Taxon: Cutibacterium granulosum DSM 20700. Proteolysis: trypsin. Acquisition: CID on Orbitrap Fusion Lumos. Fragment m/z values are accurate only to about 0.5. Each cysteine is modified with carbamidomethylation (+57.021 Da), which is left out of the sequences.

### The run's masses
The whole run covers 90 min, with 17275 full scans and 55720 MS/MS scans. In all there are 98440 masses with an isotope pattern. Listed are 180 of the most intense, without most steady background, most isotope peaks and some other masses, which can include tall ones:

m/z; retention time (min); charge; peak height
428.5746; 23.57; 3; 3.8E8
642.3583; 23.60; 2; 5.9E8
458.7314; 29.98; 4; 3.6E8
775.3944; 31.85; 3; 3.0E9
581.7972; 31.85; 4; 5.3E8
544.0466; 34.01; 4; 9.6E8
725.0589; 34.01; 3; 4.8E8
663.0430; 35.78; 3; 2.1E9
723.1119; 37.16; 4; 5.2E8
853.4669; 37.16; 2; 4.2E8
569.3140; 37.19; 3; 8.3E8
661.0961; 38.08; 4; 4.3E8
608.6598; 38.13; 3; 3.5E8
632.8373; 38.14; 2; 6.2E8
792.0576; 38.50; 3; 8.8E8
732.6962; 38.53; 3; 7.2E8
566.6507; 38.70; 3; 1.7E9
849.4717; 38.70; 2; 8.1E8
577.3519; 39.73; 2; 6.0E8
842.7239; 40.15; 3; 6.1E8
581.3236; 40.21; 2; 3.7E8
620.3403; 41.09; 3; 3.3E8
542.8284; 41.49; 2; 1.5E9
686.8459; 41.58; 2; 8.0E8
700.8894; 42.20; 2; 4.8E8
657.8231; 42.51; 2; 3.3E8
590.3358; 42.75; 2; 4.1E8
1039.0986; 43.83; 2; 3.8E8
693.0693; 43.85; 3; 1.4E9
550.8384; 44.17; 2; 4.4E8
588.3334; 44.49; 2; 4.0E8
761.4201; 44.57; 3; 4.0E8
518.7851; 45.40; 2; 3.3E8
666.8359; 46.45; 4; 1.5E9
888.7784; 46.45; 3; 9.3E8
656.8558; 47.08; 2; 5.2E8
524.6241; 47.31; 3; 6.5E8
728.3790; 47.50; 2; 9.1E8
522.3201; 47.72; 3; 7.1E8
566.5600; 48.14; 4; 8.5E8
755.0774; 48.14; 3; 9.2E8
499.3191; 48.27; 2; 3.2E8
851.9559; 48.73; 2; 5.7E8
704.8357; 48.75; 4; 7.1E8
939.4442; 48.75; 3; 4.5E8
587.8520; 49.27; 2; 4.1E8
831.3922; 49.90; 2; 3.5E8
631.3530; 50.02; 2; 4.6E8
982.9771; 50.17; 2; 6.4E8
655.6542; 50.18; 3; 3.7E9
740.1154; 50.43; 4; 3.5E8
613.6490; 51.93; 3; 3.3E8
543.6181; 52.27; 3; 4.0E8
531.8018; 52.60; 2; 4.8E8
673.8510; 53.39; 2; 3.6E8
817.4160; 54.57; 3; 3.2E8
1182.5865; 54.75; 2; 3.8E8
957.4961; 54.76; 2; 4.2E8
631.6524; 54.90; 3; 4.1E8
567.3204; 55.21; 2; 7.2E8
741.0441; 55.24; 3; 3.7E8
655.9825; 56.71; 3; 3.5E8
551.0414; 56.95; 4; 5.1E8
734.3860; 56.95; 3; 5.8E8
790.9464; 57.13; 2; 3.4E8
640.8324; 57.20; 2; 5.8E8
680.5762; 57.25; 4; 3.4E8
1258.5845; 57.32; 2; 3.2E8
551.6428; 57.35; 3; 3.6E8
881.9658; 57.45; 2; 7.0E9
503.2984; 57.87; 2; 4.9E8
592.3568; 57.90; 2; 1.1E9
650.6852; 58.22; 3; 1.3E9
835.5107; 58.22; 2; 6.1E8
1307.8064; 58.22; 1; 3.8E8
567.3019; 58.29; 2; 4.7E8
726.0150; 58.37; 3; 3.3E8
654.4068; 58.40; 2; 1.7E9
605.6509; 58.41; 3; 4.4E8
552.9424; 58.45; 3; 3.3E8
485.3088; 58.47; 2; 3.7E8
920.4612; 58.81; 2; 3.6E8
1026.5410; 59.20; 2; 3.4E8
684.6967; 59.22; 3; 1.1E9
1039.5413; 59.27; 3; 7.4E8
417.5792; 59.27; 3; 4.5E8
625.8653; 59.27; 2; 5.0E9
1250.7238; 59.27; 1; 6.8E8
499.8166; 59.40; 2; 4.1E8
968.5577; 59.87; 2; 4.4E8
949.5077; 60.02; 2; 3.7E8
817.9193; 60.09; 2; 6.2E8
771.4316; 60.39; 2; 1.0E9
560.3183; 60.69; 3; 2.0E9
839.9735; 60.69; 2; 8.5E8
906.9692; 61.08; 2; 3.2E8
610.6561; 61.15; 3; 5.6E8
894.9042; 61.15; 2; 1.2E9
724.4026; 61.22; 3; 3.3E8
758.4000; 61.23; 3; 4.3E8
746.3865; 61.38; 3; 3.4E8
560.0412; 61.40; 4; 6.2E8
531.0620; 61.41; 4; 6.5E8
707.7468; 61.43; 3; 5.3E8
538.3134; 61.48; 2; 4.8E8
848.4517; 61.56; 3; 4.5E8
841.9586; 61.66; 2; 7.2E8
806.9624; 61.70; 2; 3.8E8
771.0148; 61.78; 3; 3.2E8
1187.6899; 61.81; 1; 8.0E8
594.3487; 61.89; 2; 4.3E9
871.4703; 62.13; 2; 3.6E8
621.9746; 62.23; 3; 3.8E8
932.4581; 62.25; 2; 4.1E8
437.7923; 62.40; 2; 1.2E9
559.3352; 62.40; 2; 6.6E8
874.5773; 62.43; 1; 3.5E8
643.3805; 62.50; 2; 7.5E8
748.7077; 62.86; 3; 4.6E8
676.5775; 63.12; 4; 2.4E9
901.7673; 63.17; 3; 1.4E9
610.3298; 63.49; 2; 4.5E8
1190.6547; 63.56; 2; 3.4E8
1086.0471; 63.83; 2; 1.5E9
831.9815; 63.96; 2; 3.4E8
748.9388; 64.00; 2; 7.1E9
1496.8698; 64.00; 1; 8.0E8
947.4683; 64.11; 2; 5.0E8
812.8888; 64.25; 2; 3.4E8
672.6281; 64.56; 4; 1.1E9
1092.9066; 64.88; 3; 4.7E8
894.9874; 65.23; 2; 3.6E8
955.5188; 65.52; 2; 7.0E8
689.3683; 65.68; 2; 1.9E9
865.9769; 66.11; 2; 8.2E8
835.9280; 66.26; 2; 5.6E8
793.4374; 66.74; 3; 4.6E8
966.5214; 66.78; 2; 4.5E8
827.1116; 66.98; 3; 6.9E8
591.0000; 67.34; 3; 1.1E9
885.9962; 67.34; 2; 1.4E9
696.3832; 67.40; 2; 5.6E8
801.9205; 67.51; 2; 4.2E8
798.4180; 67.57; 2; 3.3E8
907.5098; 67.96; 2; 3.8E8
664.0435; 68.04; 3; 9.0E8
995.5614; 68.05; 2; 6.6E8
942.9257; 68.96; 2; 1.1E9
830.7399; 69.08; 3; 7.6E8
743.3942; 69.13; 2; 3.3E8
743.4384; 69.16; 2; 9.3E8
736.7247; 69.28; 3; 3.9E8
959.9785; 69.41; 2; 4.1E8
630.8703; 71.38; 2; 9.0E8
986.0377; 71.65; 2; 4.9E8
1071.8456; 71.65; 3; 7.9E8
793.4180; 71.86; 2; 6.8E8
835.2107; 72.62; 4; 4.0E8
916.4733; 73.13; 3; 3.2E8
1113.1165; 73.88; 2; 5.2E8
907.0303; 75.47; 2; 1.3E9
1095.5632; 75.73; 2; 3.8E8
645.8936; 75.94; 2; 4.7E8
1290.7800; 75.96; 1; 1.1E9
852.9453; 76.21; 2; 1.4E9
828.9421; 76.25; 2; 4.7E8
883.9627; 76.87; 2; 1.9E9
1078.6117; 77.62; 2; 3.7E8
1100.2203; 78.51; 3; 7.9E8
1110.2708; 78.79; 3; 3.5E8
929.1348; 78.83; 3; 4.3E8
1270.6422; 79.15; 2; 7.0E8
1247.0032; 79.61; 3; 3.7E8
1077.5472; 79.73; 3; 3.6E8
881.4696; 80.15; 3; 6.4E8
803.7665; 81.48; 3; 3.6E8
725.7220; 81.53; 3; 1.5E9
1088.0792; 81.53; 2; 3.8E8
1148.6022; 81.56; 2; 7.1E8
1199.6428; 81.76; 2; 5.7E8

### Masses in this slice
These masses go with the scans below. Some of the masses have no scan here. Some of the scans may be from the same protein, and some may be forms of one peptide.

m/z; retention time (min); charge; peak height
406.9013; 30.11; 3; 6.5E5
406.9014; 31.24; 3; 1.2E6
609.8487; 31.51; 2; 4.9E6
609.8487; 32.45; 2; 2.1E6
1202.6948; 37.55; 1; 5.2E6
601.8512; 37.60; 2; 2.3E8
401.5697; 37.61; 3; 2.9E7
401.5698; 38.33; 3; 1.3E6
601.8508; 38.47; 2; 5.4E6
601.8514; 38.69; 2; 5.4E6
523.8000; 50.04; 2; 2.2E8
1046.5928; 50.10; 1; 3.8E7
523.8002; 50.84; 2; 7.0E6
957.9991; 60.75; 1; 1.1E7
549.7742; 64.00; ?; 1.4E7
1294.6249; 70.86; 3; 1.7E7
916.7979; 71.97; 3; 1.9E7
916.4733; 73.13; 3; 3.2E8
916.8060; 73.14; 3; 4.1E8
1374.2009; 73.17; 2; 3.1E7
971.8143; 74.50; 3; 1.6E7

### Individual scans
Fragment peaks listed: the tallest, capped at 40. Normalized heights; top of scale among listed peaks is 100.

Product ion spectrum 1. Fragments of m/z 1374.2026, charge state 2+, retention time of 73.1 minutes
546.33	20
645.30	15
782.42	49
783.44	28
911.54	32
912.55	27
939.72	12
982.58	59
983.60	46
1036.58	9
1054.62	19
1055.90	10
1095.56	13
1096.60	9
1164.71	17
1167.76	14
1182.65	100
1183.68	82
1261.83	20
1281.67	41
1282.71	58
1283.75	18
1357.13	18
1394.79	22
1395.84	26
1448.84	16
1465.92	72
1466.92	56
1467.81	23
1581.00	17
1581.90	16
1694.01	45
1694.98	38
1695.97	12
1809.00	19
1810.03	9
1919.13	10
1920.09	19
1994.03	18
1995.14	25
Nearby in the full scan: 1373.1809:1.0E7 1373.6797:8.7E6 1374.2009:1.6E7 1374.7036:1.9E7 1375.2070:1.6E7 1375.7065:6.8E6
Assignments: {"y5": 546.33, "y6 +V": 645.30, "y7 +H": 782.42, "y8 +E": 911.54, "y9 +A": 982.58, "y10 +L": 1095.56, "y11 +S": 1182.65, "y12 +V": 1281.67, "y13 +L": 1394.79, "y14 +A": 1465.92, "y15 +D": 1581.00, "y16 +L": 1694.01, "y17 +D": 1809.00, "y19 +GQ": 1994.03, "b10": 939.72, "b11 +D": 1054.62, "b12 +L": 1167.76, "b13 +D": 1282.71, "y11-H2O": 1164.71, "y18-H2O": 1919.13, "y18-NH3": 1920.09, "b11-H2O": 1036.58, "b15-H2O or y14-NH3": 1448.84, "y7 13C": 783.44, "y9 13C": 983.60, "y10 13C": 1096.60, "y11 13C": 1183.68, "b13 13C": 1283.75, "y15 13C": 1581.90, "y16 13C": 1694.98, "y17 13C": 1810.03, "y19 13C": 1995.14}
Possible identities:
1. ILGAAAEQGQDLDALVSLAEHVNEAGR [99%]
Source protein: Dihydroxyacetone kinase (L860_00830, A0A9X5LW17)

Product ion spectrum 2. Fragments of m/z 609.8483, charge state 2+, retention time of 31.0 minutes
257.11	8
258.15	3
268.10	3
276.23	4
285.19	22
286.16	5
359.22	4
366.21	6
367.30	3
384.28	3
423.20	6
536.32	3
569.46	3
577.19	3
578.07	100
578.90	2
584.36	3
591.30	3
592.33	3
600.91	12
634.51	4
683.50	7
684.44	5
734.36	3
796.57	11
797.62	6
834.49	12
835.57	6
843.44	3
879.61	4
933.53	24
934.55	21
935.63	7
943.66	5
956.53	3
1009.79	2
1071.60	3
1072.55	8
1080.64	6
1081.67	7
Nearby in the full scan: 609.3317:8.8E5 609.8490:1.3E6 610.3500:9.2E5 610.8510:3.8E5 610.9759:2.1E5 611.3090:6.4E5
Assignments: {"y2 +EK": 276.23, "y3 +M(ox)": 423.20, "y4 +L": 536.32, "b6": 584.36, "b7 +V": 683.50, "b8 +L": 796.57, "b9 +M(ox)": 943.66, "b10 +E": 1072.55, "a3": 285.19, "parent-H2O++": 600.91, "b8 13C": 797.62}
Possible identities:
1. RGVGLTVLM(ox)EK [99%]
Source protein: Dihydroxyacetone kinase (L860_00830, A0A9X5LW17)

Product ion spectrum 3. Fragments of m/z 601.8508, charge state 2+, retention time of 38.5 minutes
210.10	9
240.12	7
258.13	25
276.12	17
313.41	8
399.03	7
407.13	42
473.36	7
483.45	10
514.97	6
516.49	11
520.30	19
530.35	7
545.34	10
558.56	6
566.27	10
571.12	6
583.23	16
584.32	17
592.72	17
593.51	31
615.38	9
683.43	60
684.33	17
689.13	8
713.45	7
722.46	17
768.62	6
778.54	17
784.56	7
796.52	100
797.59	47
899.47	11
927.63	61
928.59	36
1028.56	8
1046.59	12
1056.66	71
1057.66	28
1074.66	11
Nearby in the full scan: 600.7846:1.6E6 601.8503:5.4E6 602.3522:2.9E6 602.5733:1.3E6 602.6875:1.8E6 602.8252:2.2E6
Relative to scan 2, this peptide measures about 15.99 Da lighter. Shared peaks include scan 2's b6, b7, b8 and y2. Moved by the same mass: scan 2's b9 to 927.63, b10 to 1056.66, y3 to 407.13, y4 to 520.30.
Assignments: {"y2 +EK": 276.12, "y3 +M": 407.13, "y4 +L": 520.30, "y10": 1046.59, "b3 +RGV": 313.41, "b5 +GL": 483.45, "b6 +T": 584.32, "b7 +V": 683.43, "b8 +L": 796.52, "b9 +M": 927.63, "b10 +E": 1056.66, "y2-H2O": 258.13, "y10-H2O++": 514.97, "b6-H2O": 566.27, "b8-H2O": 778.54, "a8": 768.62, "parent-H2O++": 592.72, "b7 13C": 684.33, "b8 13C": 797.59, "b9 13C": 928.59, "b10 13C": 1057.66}
Possible identities:
1. RGVGLTVLMEK [99%]
Source protein: Dihydroxyacetone kinase (L860_00830, A0A9X5LW17)

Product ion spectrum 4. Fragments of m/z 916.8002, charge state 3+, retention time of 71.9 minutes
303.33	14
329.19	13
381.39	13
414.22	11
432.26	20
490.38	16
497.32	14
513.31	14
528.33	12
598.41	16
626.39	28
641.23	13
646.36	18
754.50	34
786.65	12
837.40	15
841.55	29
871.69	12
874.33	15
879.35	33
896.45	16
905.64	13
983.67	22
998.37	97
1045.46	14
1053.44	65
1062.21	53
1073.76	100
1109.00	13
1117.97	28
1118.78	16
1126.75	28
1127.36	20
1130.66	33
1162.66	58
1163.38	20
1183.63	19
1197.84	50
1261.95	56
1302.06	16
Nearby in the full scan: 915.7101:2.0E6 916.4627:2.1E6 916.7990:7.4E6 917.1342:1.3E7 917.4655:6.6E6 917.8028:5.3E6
Assignments: {"y3 +AGR": 303.33, "y4 +E": 432.26, "y6 +VN(deam)": 646.36, "y11": 1183.63, "y17++": 905.64, "y19++ +GQ": 998.37, "y20++ +Q": 1062.21, "y21++ +E": 1126.75, "y23++ +AA": 1197.84, "y25++ +GA": 1261.95, "y25+++": 841.55, "y26+++ +L": 879.35, "b6": 497.32, "b7 +E": 626.39, "b8 +Q": 754.50, "b20++": 983.67, "y4-H2O": 414.22, "y17-H2O++": 896.45, "a7": 598.41}
Possible identities:
1. ILGAAAEQGQDLDALVSLAEHVN(deam)EAGR [85%]
Source protein: Dihydroxyacetone kinase (L860_00830, A0A9X5LW17)

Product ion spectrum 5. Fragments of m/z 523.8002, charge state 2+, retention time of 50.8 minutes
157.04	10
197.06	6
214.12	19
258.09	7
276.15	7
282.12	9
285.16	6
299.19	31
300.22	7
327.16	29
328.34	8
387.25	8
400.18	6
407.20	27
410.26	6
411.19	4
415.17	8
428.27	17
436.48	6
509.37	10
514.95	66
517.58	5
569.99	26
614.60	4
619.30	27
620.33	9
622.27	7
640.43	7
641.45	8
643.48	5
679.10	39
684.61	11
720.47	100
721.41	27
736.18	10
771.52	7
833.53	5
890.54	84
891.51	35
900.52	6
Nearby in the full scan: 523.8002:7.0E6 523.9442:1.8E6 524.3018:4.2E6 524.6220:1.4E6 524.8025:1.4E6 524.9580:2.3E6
Against scan 3, the neutral mass is about 156.10 Da lighter. Recurring here: scan 3's y2 and y3. Shifted by that mass: that scan's b3 to 157.04 (b2 here), b5 to 327.16 (b4 here), b6 to 428.27 (b5 here), b8 to 640.43 (b7 here), b9 to 771.52 (b8 here).
Assignments: {"y2 +EK": 276.15, "y3 +M": 407.20, "y5 +VL": 619.30, "y6 +T": 720.47, "y7 +L": 833.53, "y8 +G": 890.54, "b2 +GV": 157.04, "b3 +G": 214.12, "b4 +L": 327.16, "b5 +T": 428.27, "b7 +VL": 640.43, "b8 +M": 771.52, "b9 +E": 900.52, "y2-H2O": 258.09, "b3-NH3": 197.06, "b5-H2O": 410.26, "b6-H2O": 509.37, "a4": 299.19, "a5": 400.18, "parent-H2O++": 514.95, "y5 13C": 620.33, "y6 13C": 721.41, "y8 13C": 891.51}
Possible identities:
1. GVGLTVLMEK [99%]
Source protein: Dihydroxyacetone kinase (L860_00830, A0A9X5LW17)

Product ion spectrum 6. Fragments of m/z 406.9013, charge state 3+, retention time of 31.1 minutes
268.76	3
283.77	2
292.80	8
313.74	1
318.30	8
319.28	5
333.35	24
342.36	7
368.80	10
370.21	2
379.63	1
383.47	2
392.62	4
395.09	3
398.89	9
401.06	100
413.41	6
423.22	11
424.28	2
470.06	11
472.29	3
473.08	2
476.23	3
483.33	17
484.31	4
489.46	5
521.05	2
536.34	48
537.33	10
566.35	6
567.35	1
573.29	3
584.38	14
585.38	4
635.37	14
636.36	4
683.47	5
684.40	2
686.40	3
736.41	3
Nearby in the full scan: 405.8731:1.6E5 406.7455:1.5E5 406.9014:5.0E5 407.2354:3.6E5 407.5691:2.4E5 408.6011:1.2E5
Same neutral mass as scan 2, at another charge and at about the same time. Shared peaks include scan 2's b6, b7, y3 and y4.
Assignments: {"y3 +M(ox)EK": 423.22, "y4 +L": 536.34, "y4++": 268.76, "y5 +V": 635.37, "y5++": 318.30, "y6 +T": 736.41, "y6++": 368.80, "b4": 370.21, "b5 +L": 483.33, "b6 +T": 584.38, "b6++": 292.80, "b7 +V": 683.47, "b8++ +L": 398.89, "b9++ +M(ox)": 472.29, "b6-H2O": 566.35, "b7-H2O++": 333.35, "parent-H2O+++": 401.06, "y3 13C": 424.28, "b5 13C": 484.31, "y4 13C": 537.33, "b6 13C": 585.38, "y5 13C": 636.36, "b7 13C": 684.40}
Possible identities:
1. RGVGLTVLM(ox)EK [99%]
Source protein: Dihydroxyacetone kinase (L860_00830, A0A9X5LW17)

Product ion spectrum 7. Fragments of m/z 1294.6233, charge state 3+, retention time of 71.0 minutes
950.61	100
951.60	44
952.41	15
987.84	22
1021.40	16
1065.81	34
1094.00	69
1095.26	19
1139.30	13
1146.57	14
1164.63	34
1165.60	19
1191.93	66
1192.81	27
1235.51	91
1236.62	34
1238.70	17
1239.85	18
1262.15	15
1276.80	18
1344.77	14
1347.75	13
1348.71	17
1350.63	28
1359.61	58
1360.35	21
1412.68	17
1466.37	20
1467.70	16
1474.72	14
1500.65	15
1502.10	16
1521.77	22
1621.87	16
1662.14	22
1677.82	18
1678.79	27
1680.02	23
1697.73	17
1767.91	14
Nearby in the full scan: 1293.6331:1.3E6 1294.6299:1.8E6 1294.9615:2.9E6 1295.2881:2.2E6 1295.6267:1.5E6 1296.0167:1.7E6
Assignments: no ion series assigned
Possible identities: no reliable match

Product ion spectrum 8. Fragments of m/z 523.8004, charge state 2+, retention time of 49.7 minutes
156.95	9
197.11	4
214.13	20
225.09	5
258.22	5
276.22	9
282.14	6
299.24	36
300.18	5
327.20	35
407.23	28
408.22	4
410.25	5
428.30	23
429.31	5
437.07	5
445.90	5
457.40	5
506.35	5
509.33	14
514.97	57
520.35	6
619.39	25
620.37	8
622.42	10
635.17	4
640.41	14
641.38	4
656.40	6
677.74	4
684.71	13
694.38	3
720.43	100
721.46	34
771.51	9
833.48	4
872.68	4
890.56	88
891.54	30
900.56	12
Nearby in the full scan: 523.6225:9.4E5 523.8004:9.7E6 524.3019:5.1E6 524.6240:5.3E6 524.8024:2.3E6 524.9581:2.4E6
The same precursor as scan 5. Shared peaks include that scan's b8, b9, y2, y3, y5, y6, y7 and y8.
Assignments: {"y2 +EK": 276.22, "y3 +M": 407.23, "y4 +L": 520.35, "y5 +V": 619.39, "y6 +T": 720.43, "y7 +L": 833.48, "y8 +G": 890.56, "y8++": 445.90, "b2 +GV": 156.95, "b3 +G": 214.13, "b4 +L": 327.20, "b5 +T": 428.30, "b7 +VL": 640.41, "b8 +M": 771.51, "b9 +E": 900.56, "y2-H2O": 258.22, "b3-NH3": 197.11, "b5-H2O": 410.25, "b6-H2O": 509.33, "b7-H2O": 622.42, "a4": 299.24, "parent-H2O++": 514.97, "y3 13C": 408.22, "b5 13C": 429.31, "y5 13C": 620.37, "b7 13C": 641.38, "y6 13C": 721.46, "y8 13C": 891.54}
Possible identities:
1. GVGLTVLMEK [99%]
Source protein: Dihydroxyacetone kinase (L860_00830, A0A9X5LW17)

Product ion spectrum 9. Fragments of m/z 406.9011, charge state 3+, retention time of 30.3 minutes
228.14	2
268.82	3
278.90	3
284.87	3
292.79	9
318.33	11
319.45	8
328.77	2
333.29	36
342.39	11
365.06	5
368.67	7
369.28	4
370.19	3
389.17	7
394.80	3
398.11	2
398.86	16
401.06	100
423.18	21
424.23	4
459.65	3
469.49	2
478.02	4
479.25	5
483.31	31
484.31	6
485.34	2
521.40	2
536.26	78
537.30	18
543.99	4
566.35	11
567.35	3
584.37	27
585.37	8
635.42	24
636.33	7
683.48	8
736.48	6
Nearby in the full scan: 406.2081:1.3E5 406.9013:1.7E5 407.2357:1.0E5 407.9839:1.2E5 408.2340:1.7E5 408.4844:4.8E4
The same neutral mass as scan 2, at another charge. Recurring here: that scan's b6, b7, y3 and y4.
Assignments: {"y3 +M(ox)EK": 423.18, "y4 +L": 536.26, "y5 +V": 635.42, "y5++": 318.33, "y6 +T": 736.48, "y6++": 368.67, "b5": 483.31, "b6 +T": 584.37, "b6++": 292.79, "b7 +V": 683.48, "b7++": 342.39, "b8++ +L": 398.86, "b6-H2O": 566.35, "b7-H2O++": 333.29, "parent-H2O+++": 401.06, "y3 13C": 424.23, "b5 13C": 484.31, "y4 13C": 537.30, "b6 13C": 585.37, "y5 13C": 636.33}
Possible identities:
1. RGVGLTVLM(ox)EK [99%]
Source protein: Dihydroxyacetone kinase (L860_00830, A0A9X5LW17)

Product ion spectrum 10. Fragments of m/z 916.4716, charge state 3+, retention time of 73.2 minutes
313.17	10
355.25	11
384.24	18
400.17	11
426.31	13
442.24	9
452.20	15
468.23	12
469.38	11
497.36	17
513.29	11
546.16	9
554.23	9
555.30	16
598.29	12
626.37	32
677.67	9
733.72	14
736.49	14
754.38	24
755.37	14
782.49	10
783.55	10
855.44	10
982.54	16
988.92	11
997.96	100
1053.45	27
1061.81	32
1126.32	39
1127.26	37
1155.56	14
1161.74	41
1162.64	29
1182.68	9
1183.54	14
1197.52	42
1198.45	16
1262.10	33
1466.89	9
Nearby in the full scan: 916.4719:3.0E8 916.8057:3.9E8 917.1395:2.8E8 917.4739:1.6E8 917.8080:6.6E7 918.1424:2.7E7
The same neutral mass as scan 1, in a different charge state and at about the same time. The peaks in common include scan 1's y5, y7, y9 and y11.
Assignments: {"y5": 546.16, "y7 +HV": 782.49, "y9 +AE": 982.54, "y11 +SL": 1182.68, "y19++": 997.96, "y20++ +Q": 1061.81, "y21++ +E": 1126.32, "y22++ +A": 1161.74, "y23++ +A": 1197.52, "b4": 355.25, "b5 +A": 426.31, "b6 +A": 497.36, "b7 +E": 626.37, "b8 +Q": 754.38, "b14++": 677.67, "b15 +L": 1466.89, "b8-H2O": 736.49, "y14++ or b15++": 733.72, "b8 13C": 755.37}
Possible identities:
1. ILGAAAEQGQDLDALVSLAEHVNEAGR [90%]
Source protein: Dihydroxyacetone kinase (L860_00830, A0A9X5LW17)

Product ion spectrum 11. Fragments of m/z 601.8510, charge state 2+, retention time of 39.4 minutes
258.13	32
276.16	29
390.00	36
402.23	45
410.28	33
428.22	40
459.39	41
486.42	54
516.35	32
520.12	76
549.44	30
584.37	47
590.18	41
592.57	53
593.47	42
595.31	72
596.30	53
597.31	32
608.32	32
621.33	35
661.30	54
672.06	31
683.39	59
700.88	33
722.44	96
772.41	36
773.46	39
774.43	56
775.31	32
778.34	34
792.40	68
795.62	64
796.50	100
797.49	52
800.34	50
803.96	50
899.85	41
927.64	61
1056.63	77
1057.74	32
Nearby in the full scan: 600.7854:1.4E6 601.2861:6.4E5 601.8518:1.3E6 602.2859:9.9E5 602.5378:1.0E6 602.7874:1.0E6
The same precursor as scan 3. The peaks in common include that scan's b6, b7, b8, b9, b10 and y2.
Assignments: {"y2 +EK": 276.16, "b6": 584.37, "b7 +V": 683.39, "b8 +L": 796.50, "b9 +M": 927.64, "b10 +E": 1056.63, "parent-H2O++": 592.57, "b8 13C": 797.49, "b10 13C": 1057.74}
Possible identities:
1. RGVGLTVLMEK [99%]
Source protein: Dihydroxyacetone kinase (L860_00830, A0A9X5LW17)

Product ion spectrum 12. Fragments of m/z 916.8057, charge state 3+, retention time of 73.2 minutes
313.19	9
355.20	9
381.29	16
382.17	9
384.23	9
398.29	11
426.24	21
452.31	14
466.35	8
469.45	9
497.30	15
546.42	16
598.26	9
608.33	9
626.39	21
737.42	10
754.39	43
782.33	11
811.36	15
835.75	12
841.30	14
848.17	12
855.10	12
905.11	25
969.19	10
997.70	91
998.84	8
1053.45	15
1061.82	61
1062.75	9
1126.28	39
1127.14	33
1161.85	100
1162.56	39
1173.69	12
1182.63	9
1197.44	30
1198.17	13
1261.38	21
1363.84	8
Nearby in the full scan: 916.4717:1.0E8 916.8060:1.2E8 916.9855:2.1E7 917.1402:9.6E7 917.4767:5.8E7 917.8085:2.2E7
Assignments: {"y7": 782.33, "y11": 1182.63, "y17++": 905.11, "y18++ +Q": 969.19, "y19++ +G": 997.70, "y20++ +Q": 1061.82, "y21++ +E": 1126.28, "y22++ +A": 1161.85, "y23++ +A": 1197.44, "y25++ +GA": 1261.38, "y25+++": 841.30, "b4": 355.20, "b5 +A": 426.24, "b6 +A": 497.30, "b7 +E": 626.39, "b8 +Q": 754.39, "b9 +G": 811.36, "b7-H2O": 608.33, "b8-NH3": 737.42, "a5": 398.29}
Possible identities:
1. ILGAAAEQGQDLDALVSLAEHVNEAGR as its M+1 isotope [85%]
Source protein: Dihydroxyacetone kinase (L860_00830, A0A9X5LW17)

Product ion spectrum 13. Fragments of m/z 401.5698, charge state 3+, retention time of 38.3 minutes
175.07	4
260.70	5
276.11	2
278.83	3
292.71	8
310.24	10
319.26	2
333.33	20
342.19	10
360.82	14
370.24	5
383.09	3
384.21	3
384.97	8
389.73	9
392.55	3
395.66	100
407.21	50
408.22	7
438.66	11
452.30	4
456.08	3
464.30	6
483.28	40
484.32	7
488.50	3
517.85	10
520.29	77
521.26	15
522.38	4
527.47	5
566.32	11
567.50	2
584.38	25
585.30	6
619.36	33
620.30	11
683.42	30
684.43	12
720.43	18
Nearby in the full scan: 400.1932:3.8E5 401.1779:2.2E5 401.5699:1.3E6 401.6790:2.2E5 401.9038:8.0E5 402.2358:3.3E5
The same neutral mass as scan 11, in a different charge state. Shared peaks include scan 11's b6, b7 and y2.
Assignments: {"y2 +EK": 276.11, "y3 +M": 407.21, "y4 +L": 520.29, "y4++": 260.70, "y5 +V": 619.36, "y5++": 310.24, "y6 +T": 720.43, "y6++": 360.82, "b4": 370.24, "b5 +L": 483.28, "b6 +T": 584.38, "b6++": 292.71, "b7 +V": 683.42, "b9++ +LM": 464.30, "b6-H2O": 566.32, "b7-H2O++": 333.33, "b8-H2O++": 389.73, "b7++ or a4": 342.19, "parent-H2O+++": 395.66, "b5 13C": 484.32, "y4 13C": 521.26, "b6-H2O 13C": 567.50, "b6 13C": 585.30, "y5 13C": 620.30, "b7 13C": 684.43}
Possible identities:
1. RGVGLTVLMEK [99%]
Source protein: Dihydroxyacetone kinase (L860_00830, A0A9X5LW17)

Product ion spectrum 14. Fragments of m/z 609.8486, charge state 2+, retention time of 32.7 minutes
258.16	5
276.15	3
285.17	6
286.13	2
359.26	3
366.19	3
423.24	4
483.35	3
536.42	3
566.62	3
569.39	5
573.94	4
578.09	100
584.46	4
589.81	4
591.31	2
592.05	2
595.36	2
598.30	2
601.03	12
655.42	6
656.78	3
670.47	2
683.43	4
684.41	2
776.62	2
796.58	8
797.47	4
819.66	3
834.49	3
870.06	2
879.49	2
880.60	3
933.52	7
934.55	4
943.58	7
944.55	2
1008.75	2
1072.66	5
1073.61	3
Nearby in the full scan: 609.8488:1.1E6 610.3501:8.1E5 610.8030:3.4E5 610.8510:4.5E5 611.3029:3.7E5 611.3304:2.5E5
The same neutral mass as scan 6, in a different charge state, but 2 min later. Shared peaks include that scan's b5, b6, b7, y3 and y4.
Assignments: {"y2 +EK": 276.15, "y3 +M(ox)": 423.24, "y4 +L": 536.42, "b5": 483.35, "b6 +T": 584.46, "b7 +V": 683.43, "b8 +L": 796.58, "b9 +M(ox)": 943.58, "b10 +E": 1072.66, "y2-H2O": 258.16, "a3": 285.17, "a7": 655.42, "parent-H2O++": 601.03, "b7 13C": 684.41, "b8 13C": 797.47, "b9 13C": 944.55, "b10 13C": 1073.61}
Possible identities:
1. RGVGLTVLM(ox)EK [99%]
Source protein: Dihydroxyacetone kinase (L860_00830, A0A9X5LW17)

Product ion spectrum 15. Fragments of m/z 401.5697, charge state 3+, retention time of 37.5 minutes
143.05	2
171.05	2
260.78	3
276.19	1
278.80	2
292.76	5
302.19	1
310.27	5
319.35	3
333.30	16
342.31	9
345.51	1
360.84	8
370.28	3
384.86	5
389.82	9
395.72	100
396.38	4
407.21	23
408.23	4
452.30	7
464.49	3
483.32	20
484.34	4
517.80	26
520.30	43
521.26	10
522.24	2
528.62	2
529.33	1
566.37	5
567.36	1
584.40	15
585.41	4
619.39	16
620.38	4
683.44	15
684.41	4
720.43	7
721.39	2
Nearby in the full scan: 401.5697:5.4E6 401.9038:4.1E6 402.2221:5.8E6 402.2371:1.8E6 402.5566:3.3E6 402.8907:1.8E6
Same neutral mass as scan 11, in a different charge state, but 2 min earlier. The peaks in common include that scan's b6, b7 and y2.
Assignments: {"y2 +EK": 276.19, "y3 +M": 407.21, "y4 +L": 520.30, "y4++": 260.78, "y5 +V": 619.39, "y5++": 310.27, "y6 +T": 720.43, "y6++": 360.84, "b4": 370.28, "b5 +L": 483.32, "b6 +T": 584.40, "b6++": 292.76, "b7 +V": 683.44, "b7++": 342.31, "b9++ +LM": 464.49, "b6-H2O": 566.37, "b7-H2O++": 333.30, "b8-H2O++": 389.82, "parent-H2O+++": 395.72, "b5 13C": 484.34, "y4 13C": 521.26, "b6 13C": 585.41, "y5 13C": 620.38, "b7 13C": 684.41, "y6 13C": 721.39}
Possible identities:
1. RGVGLTVLMEK [99%]
Source protein: Dihydroxyacetone kinase (L860_00830, A0A9X5LW17)

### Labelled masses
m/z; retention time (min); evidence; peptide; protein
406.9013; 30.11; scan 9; RGVGLTVLM(ox)EK; Dihydroxyacetone kinase (A0A9X5LW17)
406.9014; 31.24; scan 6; RGVGLTVLM(ox)EK; Dihydroxyacetone kinase (A0A9X5LW17)
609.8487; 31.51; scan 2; RGVGLTVLM(ox)EK; Dihydroxyacetone kinase (A0A9X5LW17)
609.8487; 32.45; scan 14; RGVGLTVLM(ox)EK; Dihydroxyacetone kinase (A0A9X5LW17)
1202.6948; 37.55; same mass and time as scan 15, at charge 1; RGVGLTVLMEK; Dihydroxyacetone kinase (A0A9X5LW17)
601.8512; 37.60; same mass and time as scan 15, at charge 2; RGVGLTVLMEK; Dihydroxyacetone kinase (A0A9X5LW17)
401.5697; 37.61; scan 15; RGVGLTVLMEK; Dihydroxyacetone kinase (A0A9X5LW17)
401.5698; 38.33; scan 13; RGVGLTVLMEK; Dihydroxyacetone kinase (A0A9X5LW17)
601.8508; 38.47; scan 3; RGVGLTVLMEK; Dihydroxyacetone kinase (A0A9X5LW17)
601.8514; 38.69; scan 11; RGVGLTVLMEK; Dihydroxyacetone kinase (A0A9X5LW17)
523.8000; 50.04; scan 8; GVGLTVLMEK; Dihydroxyacetone kinase (A0A9X5LW17)
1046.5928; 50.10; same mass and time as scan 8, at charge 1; GVGLTVLMEK; Dihydroxyacetone kinase (A0A9X5LW17)
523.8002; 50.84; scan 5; GVGLTVLMEK; Dihydroxyacetone kinase (A0A9X5LW17)
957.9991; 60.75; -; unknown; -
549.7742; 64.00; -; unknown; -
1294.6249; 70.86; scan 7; unknown; -
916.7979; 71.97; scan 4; ILGAAAEQGQDLDALVSLAEHVN(deam)EAGR; Dihydroxyacetone kinase (A0A9X5LW17)
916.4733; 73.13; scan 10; ILGAAAEQGQDLDALVSLAEHVNEAGR; Dihydroxyacetone kinase (A0A9X5LW17)
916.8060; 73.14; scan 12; ILGAAAEQGQDLDALVSLAEHVNEAGR as its M+1 isotope; Dihydroxyacetone kinase (A0A9X5LW17)
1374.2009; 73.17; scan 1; ILGAAAEQGQDLDALVSLAEHVNEAGR; Dihydroxyacetone kinase (A0A9X5LW17)
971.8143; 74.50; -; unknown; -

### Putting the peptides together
- Scans 1, 2, 3, 4, 5, 6, 8, 9, 10, 11, 12, 13, 14 and 15: 3 peptides of Dihydroxyacetone kinase (L860_00830, A0A9X5LW17). These scans cover residues 150-187 of its 333 residues.